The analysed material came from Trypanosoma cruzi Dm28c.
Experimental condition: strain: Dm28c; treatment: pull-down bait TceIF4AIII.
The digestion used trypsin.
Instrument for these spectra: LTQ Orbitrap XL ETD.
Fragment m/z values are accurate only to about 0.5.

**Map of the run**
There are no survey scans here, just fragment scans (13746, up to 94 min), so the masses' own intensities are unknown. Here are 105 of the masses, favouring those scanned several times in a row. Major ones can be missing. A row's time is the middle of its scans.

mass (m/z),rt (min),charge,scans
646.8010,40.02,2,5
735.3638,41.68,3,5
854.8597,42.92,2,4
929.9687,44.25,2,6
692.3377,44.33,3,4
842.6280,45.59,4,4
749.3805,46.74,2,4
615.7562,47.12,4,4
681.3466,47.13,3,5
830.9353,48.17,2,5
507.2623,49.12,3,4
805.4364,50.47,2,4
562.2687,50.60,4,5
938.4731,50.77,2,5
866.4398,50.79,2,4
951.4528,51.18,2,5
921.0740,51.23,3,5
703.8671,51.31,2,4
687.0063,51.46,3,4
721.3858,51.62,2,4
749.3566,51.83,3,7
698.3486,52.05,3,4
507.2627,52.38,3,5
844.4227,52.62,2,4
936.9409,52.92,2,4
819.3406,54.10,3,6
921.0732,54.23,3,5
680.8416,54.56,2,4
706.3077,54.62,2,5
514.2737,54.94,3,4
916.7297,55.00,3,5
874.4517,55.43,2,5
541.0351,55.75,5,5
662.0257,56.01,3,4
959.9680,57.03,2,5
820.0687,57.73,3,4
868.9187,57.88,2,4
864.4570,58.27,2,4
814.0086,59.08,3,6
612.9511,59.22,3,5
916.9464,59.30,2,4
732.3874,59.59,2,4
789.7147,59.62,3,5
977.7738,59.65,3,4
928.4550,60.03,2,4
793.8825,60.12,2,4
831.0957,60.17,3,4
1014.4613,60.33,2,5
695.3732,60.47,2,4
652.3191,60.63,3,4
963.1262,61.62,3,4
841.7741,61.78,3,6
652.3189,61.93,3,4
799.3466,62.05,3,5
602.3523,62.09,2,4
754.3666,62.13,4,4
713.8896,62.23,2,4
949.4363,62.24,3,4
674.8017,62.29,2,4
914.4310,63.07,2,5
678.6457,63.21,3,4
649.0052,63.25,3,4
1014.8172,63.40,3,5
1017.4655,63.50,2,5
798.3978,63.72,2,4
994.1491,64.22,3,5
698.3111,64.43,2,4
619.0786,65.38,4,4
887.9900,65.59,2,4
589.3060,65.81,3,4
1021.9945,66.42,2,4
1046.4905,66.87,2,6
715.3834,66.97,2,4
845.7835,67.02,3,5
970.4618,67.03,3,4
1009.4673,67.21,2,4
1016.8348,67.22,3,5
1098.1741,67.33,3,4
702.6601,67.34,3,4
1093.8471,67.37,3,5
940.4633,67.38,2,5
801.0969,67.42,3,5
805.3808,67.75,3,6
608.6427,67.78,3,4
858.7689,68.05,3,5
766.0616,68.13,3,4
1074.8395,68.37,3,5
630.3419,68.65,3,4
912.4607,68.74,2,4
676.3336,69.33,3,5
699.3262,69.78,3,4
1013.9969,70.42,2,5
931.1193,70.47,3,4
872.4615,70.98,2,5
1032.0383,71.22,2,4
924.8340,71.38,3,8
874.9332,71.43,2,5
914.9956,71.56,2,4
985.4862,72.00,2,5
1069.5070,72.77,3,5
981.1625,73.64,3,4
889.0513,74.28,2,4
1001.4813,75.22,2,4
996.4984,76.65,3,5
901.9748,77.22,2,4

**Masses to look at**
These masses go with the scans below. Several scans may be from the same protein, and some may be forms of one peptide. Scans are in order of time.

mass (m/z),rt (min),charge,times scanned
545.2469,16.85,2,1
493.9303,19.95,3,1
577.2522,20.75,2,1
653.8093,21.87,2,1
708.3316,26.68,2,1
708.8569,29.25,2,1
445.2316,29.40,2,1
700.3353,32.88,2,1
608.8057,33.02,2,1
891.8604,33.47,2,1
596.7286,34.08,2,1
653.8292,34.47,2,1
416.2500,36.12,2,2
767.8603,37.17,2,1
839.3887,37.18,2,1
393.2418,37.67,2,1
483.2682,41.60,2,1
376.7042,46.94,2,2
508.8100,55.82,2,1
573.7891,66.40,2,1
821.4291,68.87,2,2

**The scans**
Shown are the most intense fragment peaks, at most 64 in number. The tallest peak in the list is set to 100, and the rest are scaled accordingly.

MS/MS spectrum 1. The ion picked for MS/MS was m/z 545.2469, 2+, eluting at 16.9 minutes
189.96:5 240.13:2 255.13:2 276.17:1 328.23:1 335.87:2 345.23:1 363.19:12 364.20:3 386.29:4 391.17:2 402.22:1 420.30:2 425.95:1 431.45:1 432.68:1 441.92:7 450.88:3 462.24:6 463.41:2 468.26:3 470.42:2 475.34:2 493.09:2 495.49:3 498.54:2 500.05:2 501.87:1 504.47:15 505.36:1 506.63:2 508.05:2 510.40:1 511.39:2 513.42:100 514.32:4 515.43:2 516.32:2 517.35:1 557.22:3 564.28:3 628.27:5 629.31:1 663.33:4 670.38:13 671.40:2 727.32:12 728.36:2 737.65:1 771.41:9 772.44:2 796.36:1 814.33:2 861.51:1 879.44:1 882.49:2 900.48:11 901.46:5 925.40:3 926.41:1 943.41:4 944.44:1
Ions assigned:
  189.96 b1+
  335.87 y6++
  363.19 y3+
  364.20 y3+ 13C
  386.29 y7++
  450.88 y8++
  462.24 y4+
  463.41 y4+ 13C
  557.22 b4+
  628.27 b5+
  629.31 b5+ 13C
  670.38 y6+
  671.40 y6+ 13C
  727.32 b6+
  728.36 b6+ 13C
  771.41 y7+
  772.44 y7+ 13C
  900.48 y8+
  901.46 y8+ 13C
  925.40 b8-H2O+
  926.41 b8-H2O+ 13C
  943.41 b8+
  944.44 b8+ 13C
ID: [Acetyl]-M[Oxidation]ETHAVSEK
Assignment confidence: 0.99
From: Large ribosomal subunit protein uL5 (C3747_124g69, A0A2V2V804)

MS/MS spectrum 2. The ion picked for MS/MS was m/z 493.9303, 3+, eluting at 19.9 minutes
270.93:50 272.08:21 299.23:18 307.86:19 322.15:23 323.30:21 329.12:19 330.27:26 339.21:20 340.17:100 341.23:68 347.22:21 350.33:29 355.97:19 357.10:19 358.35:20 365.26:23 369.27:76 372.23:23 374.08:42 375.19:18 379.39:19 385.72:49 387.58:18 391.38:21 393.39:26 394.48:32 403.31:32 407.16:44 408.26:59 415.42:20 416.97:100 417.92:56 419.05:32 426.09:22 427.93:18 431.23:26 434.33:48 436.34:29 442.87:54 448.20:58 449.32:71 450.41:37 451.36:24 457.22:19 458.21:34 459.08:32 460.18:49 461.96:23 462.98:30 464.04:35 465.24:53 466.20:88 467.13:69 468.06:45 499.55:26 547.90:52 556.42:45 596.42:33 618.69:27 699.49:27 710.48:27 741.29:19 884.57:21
Ions assigned:
  350.33 b6++
  355.97 y6++
  369.27 y3+
  385.72 b7++
  391.38 y7++
  442.87 b8++
  465.24 y4-H2O+
  499.55 b9++
  556.42 b10++
  596.42 y5+
  699.49 b6+
  710.48 y6+
  884.57 b8+
ID: RQQSQAANINPPR
Assignment confidence: 0.99
From: ATP-dependent RNA helicase (TCDM_04530, V5BGH6)

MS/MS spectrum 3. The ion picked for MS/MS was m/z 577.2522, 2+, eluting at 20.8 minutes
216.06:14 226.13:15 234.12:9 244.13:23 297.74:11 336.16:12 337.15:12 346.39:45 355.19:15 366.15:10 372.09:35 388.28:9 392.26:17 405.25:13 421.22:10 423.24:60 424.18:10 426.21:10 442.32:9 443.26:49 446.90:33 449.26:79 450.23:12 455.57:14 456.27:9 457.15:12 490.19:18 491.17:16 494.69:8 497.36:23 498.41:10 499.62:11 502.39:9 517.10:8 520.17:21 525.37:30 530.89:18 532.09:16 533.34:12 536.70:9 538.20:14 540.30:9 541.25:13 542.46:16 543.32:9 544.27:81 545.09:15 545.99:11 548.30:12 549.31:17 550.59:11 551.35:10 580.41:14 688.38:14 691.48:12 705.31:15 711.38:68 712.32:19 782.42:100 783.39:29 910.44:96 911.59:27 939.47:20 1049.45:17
Ions assigned:
  226.13 b2-H2O+
  234.12 y2+
  244.13 b2+
  355.19 b3-NH3+
  372.09 b3+
  392.26 y4+
  426.21 b4-NH3+
  443.26 b4+
  446.90 y9-H2O++
  449.26 y5+
  450.23 y5+ 13C
  580.41 y6+
  705.31 b6+
  711.38 y7+
  712.32 y7+ 13C
  782.42 y8+
  783.39 y8+ 13C
  910.44 y9+
  911.59 y9+ 13C
ID: NEQAMMGSASK
Assignment confidence: 0.99
From: Actin (P53477)

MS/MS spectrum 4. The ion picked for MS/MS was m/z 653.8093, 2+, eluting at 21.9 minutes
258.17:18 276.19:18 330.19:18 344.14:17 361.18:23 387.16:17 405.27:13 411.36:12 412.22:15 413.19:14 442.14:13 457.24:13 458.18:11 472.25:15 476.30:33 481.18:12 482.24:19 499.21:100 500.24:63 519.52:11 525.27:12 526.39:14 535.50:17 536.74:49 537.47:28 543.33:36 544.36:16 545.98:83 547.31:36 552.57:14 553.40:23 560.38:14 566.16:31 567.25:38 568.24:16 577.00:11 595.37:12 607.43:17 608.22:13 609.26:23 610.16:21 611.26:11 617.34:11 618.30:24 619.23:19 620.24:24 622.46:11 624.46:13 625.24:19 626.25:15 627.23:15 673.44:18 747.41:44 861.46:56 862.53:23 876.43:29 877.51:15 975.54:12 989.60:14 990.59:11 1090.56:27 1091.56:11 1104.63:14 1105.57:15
Ions assigned:
  258.17 y2-H2O+
  276.19 y2+
  405.27 y3+
  476.30 y4+
  543.33 b5-NH3+
  544.36 b5-NH3+ 13C
  545.98 y10++
  547.31 y5+
  560.38 b5+
  617.34 y6-NH3+
  673.44 b6+
  747.41 y7+
  861.46 y8+
  862.53 y8+ 13C
  989.60 y9+
  990.59 y9+ 13C
  1090.56 y10+
  1091.56 y10+ 13C
ID: SETQNISAAEEK
Assignment confidence: 0.99
From: Delta-9 desaturase (9des, G8FL60)

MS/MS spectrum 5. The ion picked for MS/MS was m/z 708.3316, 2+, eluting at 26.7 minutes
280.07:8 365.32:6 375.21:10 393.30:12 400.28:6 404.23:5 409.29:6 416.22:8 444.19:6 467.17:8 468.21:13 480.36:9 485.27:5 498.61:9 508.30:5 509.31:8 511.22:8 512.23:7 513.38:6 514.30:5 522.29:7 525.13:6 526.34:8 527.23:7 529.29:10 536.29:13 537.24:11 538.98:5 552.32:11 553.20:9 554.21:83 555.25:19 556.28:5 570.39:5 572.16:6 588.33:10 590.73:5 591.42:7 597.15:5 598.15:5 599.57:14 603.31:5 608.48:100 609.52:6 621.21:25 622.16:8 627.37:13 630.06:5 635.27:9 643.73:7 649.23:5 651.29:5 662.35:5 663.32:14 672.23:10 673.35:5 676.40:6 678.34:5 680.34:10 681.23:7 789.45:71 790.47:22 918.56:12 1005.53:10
Ions assigned:
  393.30 b4-H2O+
  400.28 y3-NH3+
  480.36 b5-H2O+
  608.48 y11++
  627.37 b6+
  635.27 y5+
  789.45 y7+
  790.47 y7+ 13C
  918.56 y8+
  1005.53 y9+
ID: EAPLSEPGAM[Oxidation]QNR
Assignment confidence: 0.99
From: Uncharacterized protein (TCDM_04906, V5BF96)

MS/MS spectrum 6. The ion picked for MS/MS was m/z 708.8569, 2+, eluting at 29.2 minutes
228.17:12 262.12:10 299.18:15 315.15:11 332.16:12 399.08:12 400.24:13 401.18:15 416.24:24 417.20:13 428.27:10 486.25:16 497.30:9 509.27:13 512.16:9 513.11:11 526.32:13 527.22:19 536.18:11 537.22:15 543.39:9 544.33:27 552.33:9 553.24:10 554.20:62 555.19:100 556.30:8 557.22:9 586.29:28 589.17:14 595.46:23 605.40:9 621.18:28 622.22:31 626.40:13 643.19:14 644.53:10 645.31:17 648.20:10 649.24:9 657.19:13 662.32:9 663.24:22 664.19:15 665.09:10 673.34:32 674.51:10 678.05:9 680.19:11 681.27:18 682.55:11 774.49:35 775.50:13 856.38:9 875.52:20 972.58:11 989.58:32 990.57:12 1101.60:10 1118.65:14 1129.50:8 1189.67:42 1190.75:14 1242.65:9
Ions assigned:
  228.17 b2+
  299.18 b3+
  400.24 a4+
  416.24 y3+
  428.27 b4+
  526.32 y4-H2O+
  544.33 y4+
  595.46 y10++
  626.40 b6-NH3+
  643.19 b6+
  673.34 y5+
  674.51 y5+ 13C
  774.49 y6+
  775.50 y6+ 13C
  856.38 b8-NH3+
  875.52 y7+
  989.58 y8+
  990.57 y8+ 13C
  1118.65 y9+
  1129.50 b10+
  1189.67 y10+
  1190.75 y10+ 13C
  1242.65 b11+
ID: NIAENTTEQQLR
Assignment confidence: 0.99
From: Putative RNA-binding protein (C4B63_9g235, A0A2V2VVN6)

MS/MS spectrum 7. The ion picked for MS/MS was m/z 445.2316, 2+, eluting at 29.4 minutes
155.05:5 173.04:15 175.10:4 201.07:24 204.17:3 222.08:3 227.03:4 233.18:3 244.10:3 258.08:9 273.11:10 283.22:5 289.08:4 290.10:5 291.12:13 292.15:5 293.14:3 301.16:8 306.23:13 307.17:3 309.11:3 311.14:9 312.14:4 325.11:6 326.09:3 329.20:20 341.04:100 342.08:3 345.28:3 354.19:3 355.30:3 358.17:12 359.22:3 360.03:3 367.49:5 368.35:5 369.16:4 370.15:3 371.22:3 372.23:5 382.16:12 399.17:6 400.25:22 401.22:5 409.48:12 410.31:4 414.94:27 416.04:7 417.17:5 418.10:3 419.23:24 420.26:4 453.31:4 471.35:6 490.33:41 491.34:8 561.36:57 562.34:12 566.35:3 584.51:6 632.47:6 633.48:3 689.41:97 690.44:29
Ions assigned:
  173.04 a2+
  175.10 y1+
  201.07 b2+
  258.08 b3+
  306.23 y2+
  311.14 b4-H2O+
  329.20 b4+
  382.16 b5-H2O+
  400.25 b5+
  419.23 y3+
  420.26 y3+ 13C
  453.31 b6-H2O+
  471.35 b6+
  490.33 y4+
  491.34 y4+ 13C
  561.36 y5+
  562.34 y5+ 13C
  566.35 b7-H2O+
  632.47 y6+
  633.48 y6+ 13C
  689.41 y7+
  690.44 y7+ 13C
ID: AEGAAALMR
Assignment confidence: 0.99
From: ADP/ATP translocase (TCDM_00508, V5BWX9)

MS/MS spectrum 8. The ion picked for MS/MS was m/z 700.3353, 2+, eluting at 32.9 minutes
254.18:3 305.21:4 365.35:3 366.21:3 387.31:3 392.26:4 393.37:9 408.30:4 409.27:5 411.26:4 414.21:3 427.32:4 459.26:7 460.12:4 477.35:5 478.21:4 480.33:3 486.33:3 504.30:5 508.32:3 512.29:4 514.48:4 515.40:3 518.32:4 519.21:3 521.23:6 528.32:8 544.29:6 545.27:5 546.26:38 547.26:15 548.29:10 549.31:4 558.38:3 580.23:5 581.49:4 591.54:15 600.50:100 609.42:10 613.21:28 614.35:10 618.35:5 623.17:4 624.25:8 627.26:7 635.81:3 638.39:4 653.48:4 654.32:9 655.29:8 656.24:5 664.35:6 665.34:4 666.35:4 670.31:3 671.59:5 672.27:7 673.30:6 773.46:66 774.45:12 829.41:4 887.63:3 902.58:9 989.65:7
Relative to scan 5, the neutral mass is about 15.99 Da lighter. Shifted by that mass, divided by the ion's charge: scan 5's y7+ to 773.46, y8+ to 902.58, y9+ to 989.65, y11++ to 600.50.
Ions assigned:
  393.37 b4-H2O+
  411.26 b4+
  480.33 b5-H2O+
  591.54 y11-H2O++
  600.50 y11++
  609.42 b6-H2O+
  773.46 y7+
  774.45 y7+ 13C
  902.58 y8+
  989.65 y9+
ID: EAPLSEPGAMQNR
Assignment confidence: 0.99
From: Uncharacterized protein (TCDM_04906, V5BF96)

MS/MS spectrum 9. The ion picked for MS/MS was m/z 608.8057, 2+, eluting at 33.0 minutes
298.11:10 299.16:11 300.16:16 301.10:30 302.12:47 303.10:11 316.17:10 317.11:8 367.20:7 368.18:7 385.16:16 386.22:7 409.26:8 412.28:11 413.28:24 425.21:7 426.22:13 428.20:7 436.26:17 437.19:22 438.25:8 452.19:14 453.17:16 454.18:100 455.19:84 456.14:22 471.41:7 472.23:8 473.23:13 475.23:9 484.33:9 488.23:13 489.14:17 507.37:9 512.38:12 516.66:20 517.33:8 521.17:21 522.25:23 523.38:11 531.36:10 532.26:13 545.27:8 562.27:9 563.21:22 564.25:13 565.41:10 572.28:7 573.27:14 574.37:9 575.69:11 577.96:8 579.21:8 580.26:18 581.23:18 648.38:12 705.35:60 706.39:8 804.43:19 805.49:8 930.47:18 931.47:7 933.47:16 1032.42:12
Ions assigned:
  413.28 b4+
  484.33 a5+
  512.38 b5+
  573.27 y5-H2O+ or y11++
  648.38 y6+
  705.35 y7+
  706.39 y7+ 13C
  804.43 y8+
  805.49 y8+ 13C
  933.47 y9+
  1032.42 y10+
ID: ALVEVGGEEDAK
Assignment confidence: 0.99
From: Uncharacterized protein (TCDM_04906, V5BF96)

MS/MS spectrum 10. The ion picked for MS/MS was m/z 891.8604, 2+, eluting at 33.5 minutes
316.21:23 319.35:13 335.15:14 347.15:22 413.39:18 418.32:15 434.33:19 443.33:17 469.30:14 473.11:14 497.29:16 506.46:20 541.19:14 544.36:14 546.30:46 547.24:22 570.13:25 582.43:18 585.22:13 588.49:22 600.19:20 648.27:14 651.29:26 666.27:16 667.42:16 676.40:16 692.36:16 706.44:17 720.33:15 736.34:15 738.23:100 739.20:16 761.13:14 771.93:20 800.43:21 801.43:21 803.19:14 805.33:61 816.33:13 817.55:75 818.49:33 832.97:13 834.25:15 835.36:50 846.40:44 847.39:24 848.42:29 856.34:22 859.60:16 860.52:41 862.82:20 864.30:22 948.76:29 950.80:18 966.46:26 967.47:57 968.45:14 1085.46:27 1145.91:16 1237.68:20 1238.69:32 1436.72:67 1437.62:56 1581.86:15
Ions assigned:
  347.15 y3+
  413.39 b3-H2O+
  546.30 b4+
  547.24 b4+ 13C
  706.44 b5+
  720.33 y7+
  800.43 y8-NH3+
  817.55 y8+
  818.49 y8+ 13C
  835.36 b6+
  948.76 y9+
  966.46 b7+
  1237.68 y11+
  1436.72 b12+
  1437.62 b12+ 13C
ID: [Gln->pyro-Glu]-QRYDC[Carbamidomethyl]EMPGNSDTAR
Assignment confidence: 0.99
From: Uncharacterized protein (TCDM_04906, V5BF96)

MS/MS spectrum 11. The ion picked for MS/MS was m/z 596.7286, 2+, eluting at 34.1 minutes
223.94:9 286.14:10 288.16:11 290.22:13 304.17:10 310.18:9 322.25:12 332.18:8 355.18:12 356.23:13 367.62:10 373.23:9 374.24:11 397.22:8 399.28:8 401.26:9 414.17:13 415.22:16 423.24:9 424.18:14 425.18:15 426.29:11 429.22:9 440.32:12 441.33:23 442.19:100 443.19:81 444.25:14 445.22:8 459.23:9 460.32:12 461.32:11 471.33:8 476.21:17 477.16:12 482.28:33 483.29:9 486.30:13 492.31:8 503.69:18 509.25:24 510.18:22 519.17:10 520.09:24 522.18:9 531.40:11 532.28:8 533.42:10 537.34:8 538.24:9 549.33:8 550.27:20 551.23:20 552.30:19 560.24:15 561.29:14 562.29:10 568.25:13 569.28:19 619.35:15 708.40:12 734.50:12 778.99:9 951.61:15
Ions assigned: -
ID: unknown

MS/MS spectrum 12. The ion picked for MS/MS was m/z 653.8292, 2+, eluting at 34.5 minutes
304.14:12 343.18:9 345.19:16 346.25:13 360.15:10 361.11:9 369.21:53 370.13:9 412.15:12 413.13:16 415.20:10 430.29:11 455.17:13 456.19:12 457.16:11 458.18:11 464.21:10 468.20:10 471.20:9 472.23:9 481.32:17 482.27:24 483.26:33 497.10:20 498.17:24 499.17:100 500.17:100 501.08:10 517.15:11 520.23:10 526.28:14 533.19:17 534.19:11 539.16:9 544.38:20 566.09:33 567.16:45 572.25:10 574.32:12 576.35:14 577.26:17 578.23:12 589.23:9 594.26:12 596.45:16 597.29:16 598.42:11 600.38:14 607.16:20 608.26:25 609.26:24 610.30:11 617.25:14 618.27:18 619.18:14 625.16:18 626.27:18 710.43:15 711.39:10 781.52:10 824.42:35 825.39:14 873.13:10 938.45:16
Against scan 2, this peptide measures about 173.13 Da lighter. Recurring here: that scan's y3+, y5+ and y6+. Shifted by that mass: scan 2's b6+ to 526.28 (b5+ here).
Ions assigned:
  369.21 y3+
  370.13 y3+ 13C
  455.17 b4+
  483.26 y4+
  526.28 b5+
  596.45 y5+
  597.29 b6+
  710.43 y6+
  781.52 y7+
  824.42 b8+
  825.39 b8+ 13C
  938.45 b9+
ID: [Gln->pyro-Glu]-QQSQAANINPPR
Assignment confidence: 0.99
From: ATP-dependent RNA helicase (TCDM_04530, V5BGH6)

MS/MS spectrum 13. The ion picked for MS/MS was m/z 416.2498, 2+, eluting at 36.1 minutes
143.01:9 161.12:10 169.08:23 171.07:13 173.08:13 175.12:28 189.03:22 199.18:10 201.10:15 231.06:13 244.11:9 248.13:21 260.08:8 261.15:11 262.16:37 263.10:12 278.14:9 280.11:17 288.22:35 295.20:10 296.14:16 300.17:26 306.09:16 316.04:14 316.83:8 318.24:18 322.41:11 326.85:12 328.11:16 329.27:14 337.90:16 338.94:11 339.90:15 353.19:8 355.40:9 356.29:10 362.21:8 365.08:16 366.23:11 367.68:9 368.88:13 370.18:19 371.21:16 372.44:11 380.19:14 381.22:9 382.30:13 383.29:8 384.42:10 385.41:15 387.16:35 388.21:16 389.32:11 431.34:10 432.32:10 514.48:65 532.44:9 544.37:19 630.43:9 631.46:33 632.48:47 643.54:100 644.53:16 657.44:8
Ions assigned:
  161.12 a2+
  171.07 b2-H2O+
  175.12 y1+
  189.03 b2+
  288.22 y2+
  300.17 b3-H2O+
  318.24 b3+
  431.34 b4+
  514.48 y4+
  544.37 b5+
  643.54 y5+
  644.53 y5+ 13C
  657.44 b6+
ID: TSELLLR
Assignment confidence: 0.99
From: Putative ribonuclease inhibitor (C3747_81g78, A0A2V2WKV0)

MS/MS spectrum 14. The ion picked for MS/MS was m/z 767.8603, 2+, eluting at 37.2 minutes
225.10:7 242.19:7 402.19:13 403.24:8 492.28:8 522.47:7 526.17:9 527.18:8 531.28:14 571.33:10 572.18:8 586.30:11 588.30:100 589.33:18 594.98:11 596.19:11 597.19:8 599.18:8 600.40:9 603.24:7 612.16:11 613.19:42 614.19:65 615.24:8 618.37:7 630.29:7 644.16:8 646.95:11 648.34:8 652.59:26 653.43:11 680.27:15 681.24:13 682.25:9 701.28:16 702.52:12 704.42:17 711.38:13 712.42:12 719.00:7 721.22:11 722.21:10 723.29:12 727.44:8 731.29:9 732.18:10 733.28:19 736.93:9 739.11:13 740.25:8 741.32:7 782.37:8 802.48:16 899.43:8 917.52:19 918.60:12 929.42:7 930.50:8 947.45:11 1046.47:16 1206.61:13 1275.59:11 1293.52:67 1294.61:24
Ions assigned:
  225.10 b2-NH3+
  242.19 b2+
  402.19 y3+
  531.28 y4+
  571.33 y5-NH3+
  588.30 y5+
  589.33 y5+ 13C
  618.37 b5+
  701.28 y6+
  711.38 y12++
  733.28 b6+
  802.48 y7+
  899.43 y8-H2O+
  917.52 y8+
  918.60 y8+ 13C
  929.42 b8-H2O+
  930.50 b8-NH3+
  947.45 b8+
  1046.47 y9+
  1206.61 y10+
  1275.59 y11-H2O+
  1293.52 y11+
  1294.61 y11+ 13C
ID: IQSC[Carbamidomethyl]EDTIGELNR
Assignment confidence: 0.99
From: Putative retrotransposon hot spot (RHS) protein (C4B63_37g419, A0A2V2V7Y4)

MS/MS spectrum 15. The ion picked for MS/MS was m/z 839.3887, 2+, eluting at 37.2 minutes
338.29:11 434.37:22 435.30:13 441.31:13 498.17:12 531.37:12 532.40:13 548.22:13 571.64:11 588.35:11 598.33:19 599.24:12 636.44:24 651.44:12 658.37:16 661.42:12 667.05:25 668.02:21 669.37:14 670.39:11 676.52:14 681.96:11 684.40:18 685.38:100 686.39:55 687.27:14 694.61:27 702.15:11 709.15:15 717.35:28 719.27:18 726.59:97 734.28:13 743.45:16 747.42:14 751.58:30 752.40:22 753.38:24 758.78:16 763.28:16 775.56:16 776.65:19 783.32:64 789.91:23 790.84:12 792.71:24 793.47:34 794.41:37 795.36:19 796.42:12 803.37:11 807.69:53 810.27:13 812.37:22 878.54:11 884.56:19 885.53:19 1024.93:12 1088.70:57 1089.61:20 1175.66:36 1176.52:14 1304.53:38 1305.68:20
Ions assigned:
  434.37 y4+
  588.35 y11++
  636.44 y6+
  726.59 y13++
  783.32 y7+ or y14++
  794.41 b7+
  795.36 b7+ 13C
  884.56 y8+
  1088.70 y10+
  1089.61 y10+ 13C
  1175.66 y11+
  1176.52 y11+ 13C
  1304.53 y12+
  1305.68 y12+ 13C
ID: LLM[Oxidation]ESGM[Oxidation]TFTTSAEK
Assignment confidence: 0.99
From: Actin (P53477)

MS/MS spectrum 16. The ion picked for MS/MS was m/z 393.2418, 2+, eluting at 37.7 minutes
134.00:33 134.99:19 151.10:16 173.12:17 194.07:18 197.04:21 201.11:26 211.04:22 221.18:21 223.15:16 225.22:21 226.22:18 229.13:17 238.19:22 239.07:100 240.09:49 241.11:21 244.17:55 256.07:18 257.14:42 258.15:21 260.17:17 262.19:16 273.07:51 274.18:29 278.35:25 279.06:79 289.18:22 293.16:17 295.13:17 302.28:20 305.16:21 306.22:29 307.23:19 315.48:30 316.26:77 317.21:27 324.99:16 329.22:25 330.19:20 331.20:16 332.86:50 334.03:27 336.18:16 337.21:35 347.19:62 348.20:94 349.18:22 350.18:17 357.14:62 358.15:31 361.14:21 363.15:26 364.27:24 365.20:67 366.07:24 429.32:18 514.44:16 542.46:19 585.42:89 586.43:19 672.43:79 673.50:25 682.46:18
Ions assigned:
  173.12 a2+
  201.11 b2+
  244.17 y2+
  293.16 y5++
  316.26 b3+
  357.14 y3+
  429.32 b4+
  585.42 y5+
  586.43 y5+ 13C
  672.43 y6+
  673.50 y6+ 13C
ID: LSDLIPK
Assignment confidence: 0.95
From: ATP-dependent RNA helicase (TCDM_04530, V5BGH6)

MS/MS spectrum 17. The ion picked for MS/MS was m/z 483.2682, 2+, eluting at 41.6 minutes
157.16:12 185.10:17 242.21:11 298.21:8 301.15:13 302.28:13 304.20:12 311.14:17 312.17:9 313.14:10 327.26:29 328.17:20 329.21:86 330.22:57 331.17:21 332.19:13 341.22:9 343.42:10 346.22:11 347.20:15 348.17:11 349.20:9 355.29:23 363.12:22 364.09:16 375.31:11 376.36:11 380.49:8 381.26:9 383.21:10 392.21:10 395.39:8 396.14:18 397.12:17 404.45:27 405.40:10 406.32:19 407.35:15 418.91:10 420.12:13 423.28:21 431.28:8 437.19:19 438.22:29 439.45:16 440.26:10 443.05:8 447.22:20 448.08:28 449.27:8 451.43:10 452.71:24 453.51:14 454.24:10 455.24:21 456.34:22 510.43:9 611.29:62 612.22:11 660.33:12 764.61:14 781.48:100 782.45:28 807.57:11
Ions assigned:
  157.16 a2+
  185.10 b2+
  242.21 b3+
  355.29 b4+
  381.26 y3+
  456.34 b5+
  510.43 y4+
  611.29 y5+
  612.22 y5+ 13C
  781.48 y7+
  782.45 y7+ 13C
ID: ALGITESFK
Assignment confidence: 0.99
From: CCT-beta (C4B63_252g22, A0A2V2UJF4)

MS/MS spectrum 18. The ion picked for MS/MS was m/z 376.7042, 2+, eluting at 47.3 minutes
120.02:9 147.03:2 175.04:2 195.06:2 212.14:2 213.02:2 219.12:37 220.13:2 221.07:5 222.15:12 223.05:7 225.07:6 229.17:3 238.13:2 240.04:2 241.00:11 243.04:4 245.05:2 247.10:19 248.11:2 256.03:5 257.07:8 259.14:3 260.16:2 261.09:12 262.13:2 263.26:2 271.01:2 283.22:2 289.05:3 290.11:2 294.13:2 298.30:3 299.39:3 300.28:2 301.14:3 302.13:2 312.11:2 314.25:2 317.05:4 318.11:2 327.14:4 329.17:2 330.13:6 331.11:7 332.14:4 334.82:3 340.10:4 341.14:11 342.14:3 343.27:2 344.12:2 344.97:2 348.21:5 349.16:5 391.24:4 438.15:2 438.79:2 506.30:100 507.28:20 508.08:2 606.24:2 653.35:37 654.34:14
Ions assigned: -
ID: unknown

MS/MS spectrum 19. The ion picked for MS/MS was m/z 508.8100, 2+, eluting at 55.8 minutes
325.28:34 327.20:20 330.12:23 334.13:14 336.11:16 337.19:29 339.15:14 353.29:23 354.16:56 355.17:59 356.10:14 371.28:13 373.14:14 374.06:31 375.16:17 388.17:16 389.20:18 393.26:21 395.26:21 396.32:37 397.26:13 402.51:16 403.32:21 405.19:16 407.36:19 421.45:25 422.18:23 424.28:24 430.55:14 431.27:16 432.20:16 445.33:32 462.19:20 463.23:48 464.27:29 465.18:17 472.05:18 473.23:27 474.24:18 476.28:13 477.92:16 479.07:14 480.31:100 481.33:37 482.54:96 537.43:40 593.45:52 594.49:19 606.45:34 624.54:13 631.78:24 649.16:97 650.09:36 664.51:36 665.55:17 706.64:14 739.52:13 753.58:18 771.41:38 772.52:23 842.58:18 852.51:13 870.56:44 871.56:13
Ions assigned:
  424.28 b4+
  480.31 y4+
  481.33 y4+ 13C
  537.43 b5+
  593.45 y5+
  594.49 y5+ 13C
  852.51 b8-H2O+
  870.56 b8+
  871.56 b8+ 13C
ID: VNPLLYGLK
Assignment confidence: 0.70
From: RNA helicase (TCDM_07014, V5DBI1), if the peptide is right

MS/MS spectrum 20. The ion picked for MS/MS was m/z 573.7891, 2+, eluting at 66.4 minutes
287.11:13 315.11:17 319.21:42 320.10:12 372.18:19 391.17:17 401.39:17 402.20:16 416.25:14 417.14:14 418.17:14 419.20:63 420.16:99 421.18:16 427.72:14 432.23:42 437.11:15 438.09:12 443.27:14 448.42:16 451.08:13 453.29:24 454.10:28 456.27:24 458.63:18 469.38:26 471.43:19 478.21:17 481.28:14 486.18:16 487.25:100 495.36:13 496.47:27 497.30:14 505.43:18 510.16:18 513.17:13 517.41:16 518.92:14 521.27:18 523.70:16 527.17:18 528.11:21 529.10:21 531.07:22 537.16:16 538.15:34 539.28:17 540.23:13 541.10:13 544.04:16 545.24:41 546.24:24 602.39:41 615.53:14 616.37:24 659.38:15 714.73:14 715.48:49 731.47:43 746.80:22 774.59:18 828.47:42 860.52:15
Ions assigned:
  287.11 b2+
  319.21 y3+
  416.25 b3+
  432.23 y4+
  487.25 y9++
  527.17 b4-H2O+
  545.24 b4+
  602.39 y6+
  616.37 b5+
  715.48 b6+
  731.47 y7+
  828.47 b7+
  860.52 y8+
ID: [Acetyl]-MLEEAVLDGK
Assignment confidence: 0.99
From: Uncharacterized protein (TCDM_04906, V5BF96)

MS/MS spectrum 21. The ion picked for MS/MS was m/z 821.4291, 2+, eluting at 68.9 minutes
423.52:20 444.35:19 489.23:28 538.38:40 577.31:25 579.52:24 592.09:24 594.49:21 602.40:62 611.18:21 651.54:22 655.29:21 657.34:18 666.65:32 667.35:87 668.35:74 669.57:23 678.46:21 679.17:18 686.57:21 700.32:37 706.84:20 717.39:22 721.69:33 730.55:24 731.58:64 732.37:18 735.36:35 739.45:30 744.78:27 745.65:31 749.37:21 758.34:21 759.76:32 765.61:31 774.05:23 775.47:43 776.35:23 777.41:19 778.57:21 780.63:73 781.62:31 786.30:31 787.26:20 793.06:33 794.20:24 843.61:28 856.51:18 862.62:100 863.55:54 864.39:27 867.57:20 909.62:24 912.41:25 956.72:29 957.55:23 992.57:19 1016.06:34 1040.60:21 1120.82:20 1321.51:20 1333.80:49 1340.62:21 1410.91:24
Ions assigned:
  602.40 y6+
  686.57 b5+
  730.55 y7+
  843.61 y8+
  912.41 b7+
  956.72 y9+
  957.55 y9+ 13C
  1040.60 b8+
  1410.91 b12+
ID: TEEYYLLQSLVAGR
Assignment confidence: 0.90
From: ATP-dependent RNA helicase (TCDM_04530, V5BGH6)

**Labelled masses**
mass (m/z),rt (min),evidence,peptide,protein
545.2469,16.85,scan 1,[Acetyl]-M[Oxidation]ETHAVSEK,Large ribosomal subunit protein uL5 (A0A2V2V804)
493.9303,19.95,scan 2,RQQSQAANINPPR,ATP-dependent RNA helicase (V5BGH6)
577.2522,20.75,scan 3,NEQAMMGSASK,Actin (P53477)
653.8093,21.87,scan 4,SETQNISAAEEK,9des
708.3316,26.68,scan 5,EAPLSEPGAM[Oxidation]QNR,Uncharacterized protein (V5BF96)
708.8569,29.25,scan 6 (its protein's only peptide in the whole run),NIAENTTEQQLR,Putative RNA-binding protein (A0A2V2VVN6) (rests on one peptide)
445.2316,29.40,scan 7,AEGAAALMR,ADP/ATP translocase (V5BWX9)
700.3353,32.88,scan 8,EAPLSEPGAMQNR,Uncharacterized protein (V5BF96)
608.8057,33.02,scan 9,ALVEVGGEEDAK,Uncharacterized protein (V5BF96)
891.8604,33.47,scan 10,[Gln->pyro-Glu]-QRYDC[Carbamidomethyl]EMPGNSDTAR,Uncharacterized protein (V5BF96)
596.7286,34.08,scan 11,not assigned,-
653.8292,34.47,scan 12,[Gln->pyro-Glu]-QQSQAANINPPR,ATP-dependent RNA helicase (V5BGH6)
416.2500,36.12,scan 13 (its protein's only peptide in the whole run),TSELLLR,Putative ribonuclease inhibitor (A0A2V2WKV0) (rests on one peptide)
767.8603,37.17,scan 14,IQSC[Carbamidomethyl]EDTIGELNR,Putative retrotransposon hot spot (RHS) protein (A0A2V2V7Y4)
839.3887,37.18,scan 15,LLM[Oxidation]ESGM[Oxidation]TFTTSAEK,Actin (P53477)
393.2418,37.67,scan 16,LSDLIPK,ATP-dependent RNA helicase (V5BGH6)
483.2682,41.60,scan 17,ALGITESFK,CCT-beta (A0A2V2UJF4)
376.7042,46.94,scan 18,not assigned,-
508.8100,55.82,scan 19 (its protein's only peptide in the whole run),VNPLLYGLK (uncertain),"RNA helicase (V5DBI1), if the peptide is right (rests on one peptide)"
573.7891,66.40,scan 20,[Acetyl]-MLEEAVLDGK,Uncharacterized protein (V5BF96)
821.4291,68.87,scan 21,TEEYYLLQSLVAGR,ATP-dependent RNA helicase (V5BGH6)

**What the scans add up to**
- Scans 2, 12, 16 and 21: 4 peptides of ATP-dependent RNA helicase (TCDM_04530, V5BGH6). These scans cover residues 14-20, 66-78 and 429-442 of its 517 residues.
- Scans 3 and 15: 2 peptides of Actin (P53477). These scans cover residues 41-51 and 193-207 of its 376 residues.
- Scans 5, 8, 9, 10 and 20: 4 peptides of Uncharacterized protein (TCDM_04906, V5BF96). These scans cover residues 1-10, 325-336 and 406-433 of its 623 residues.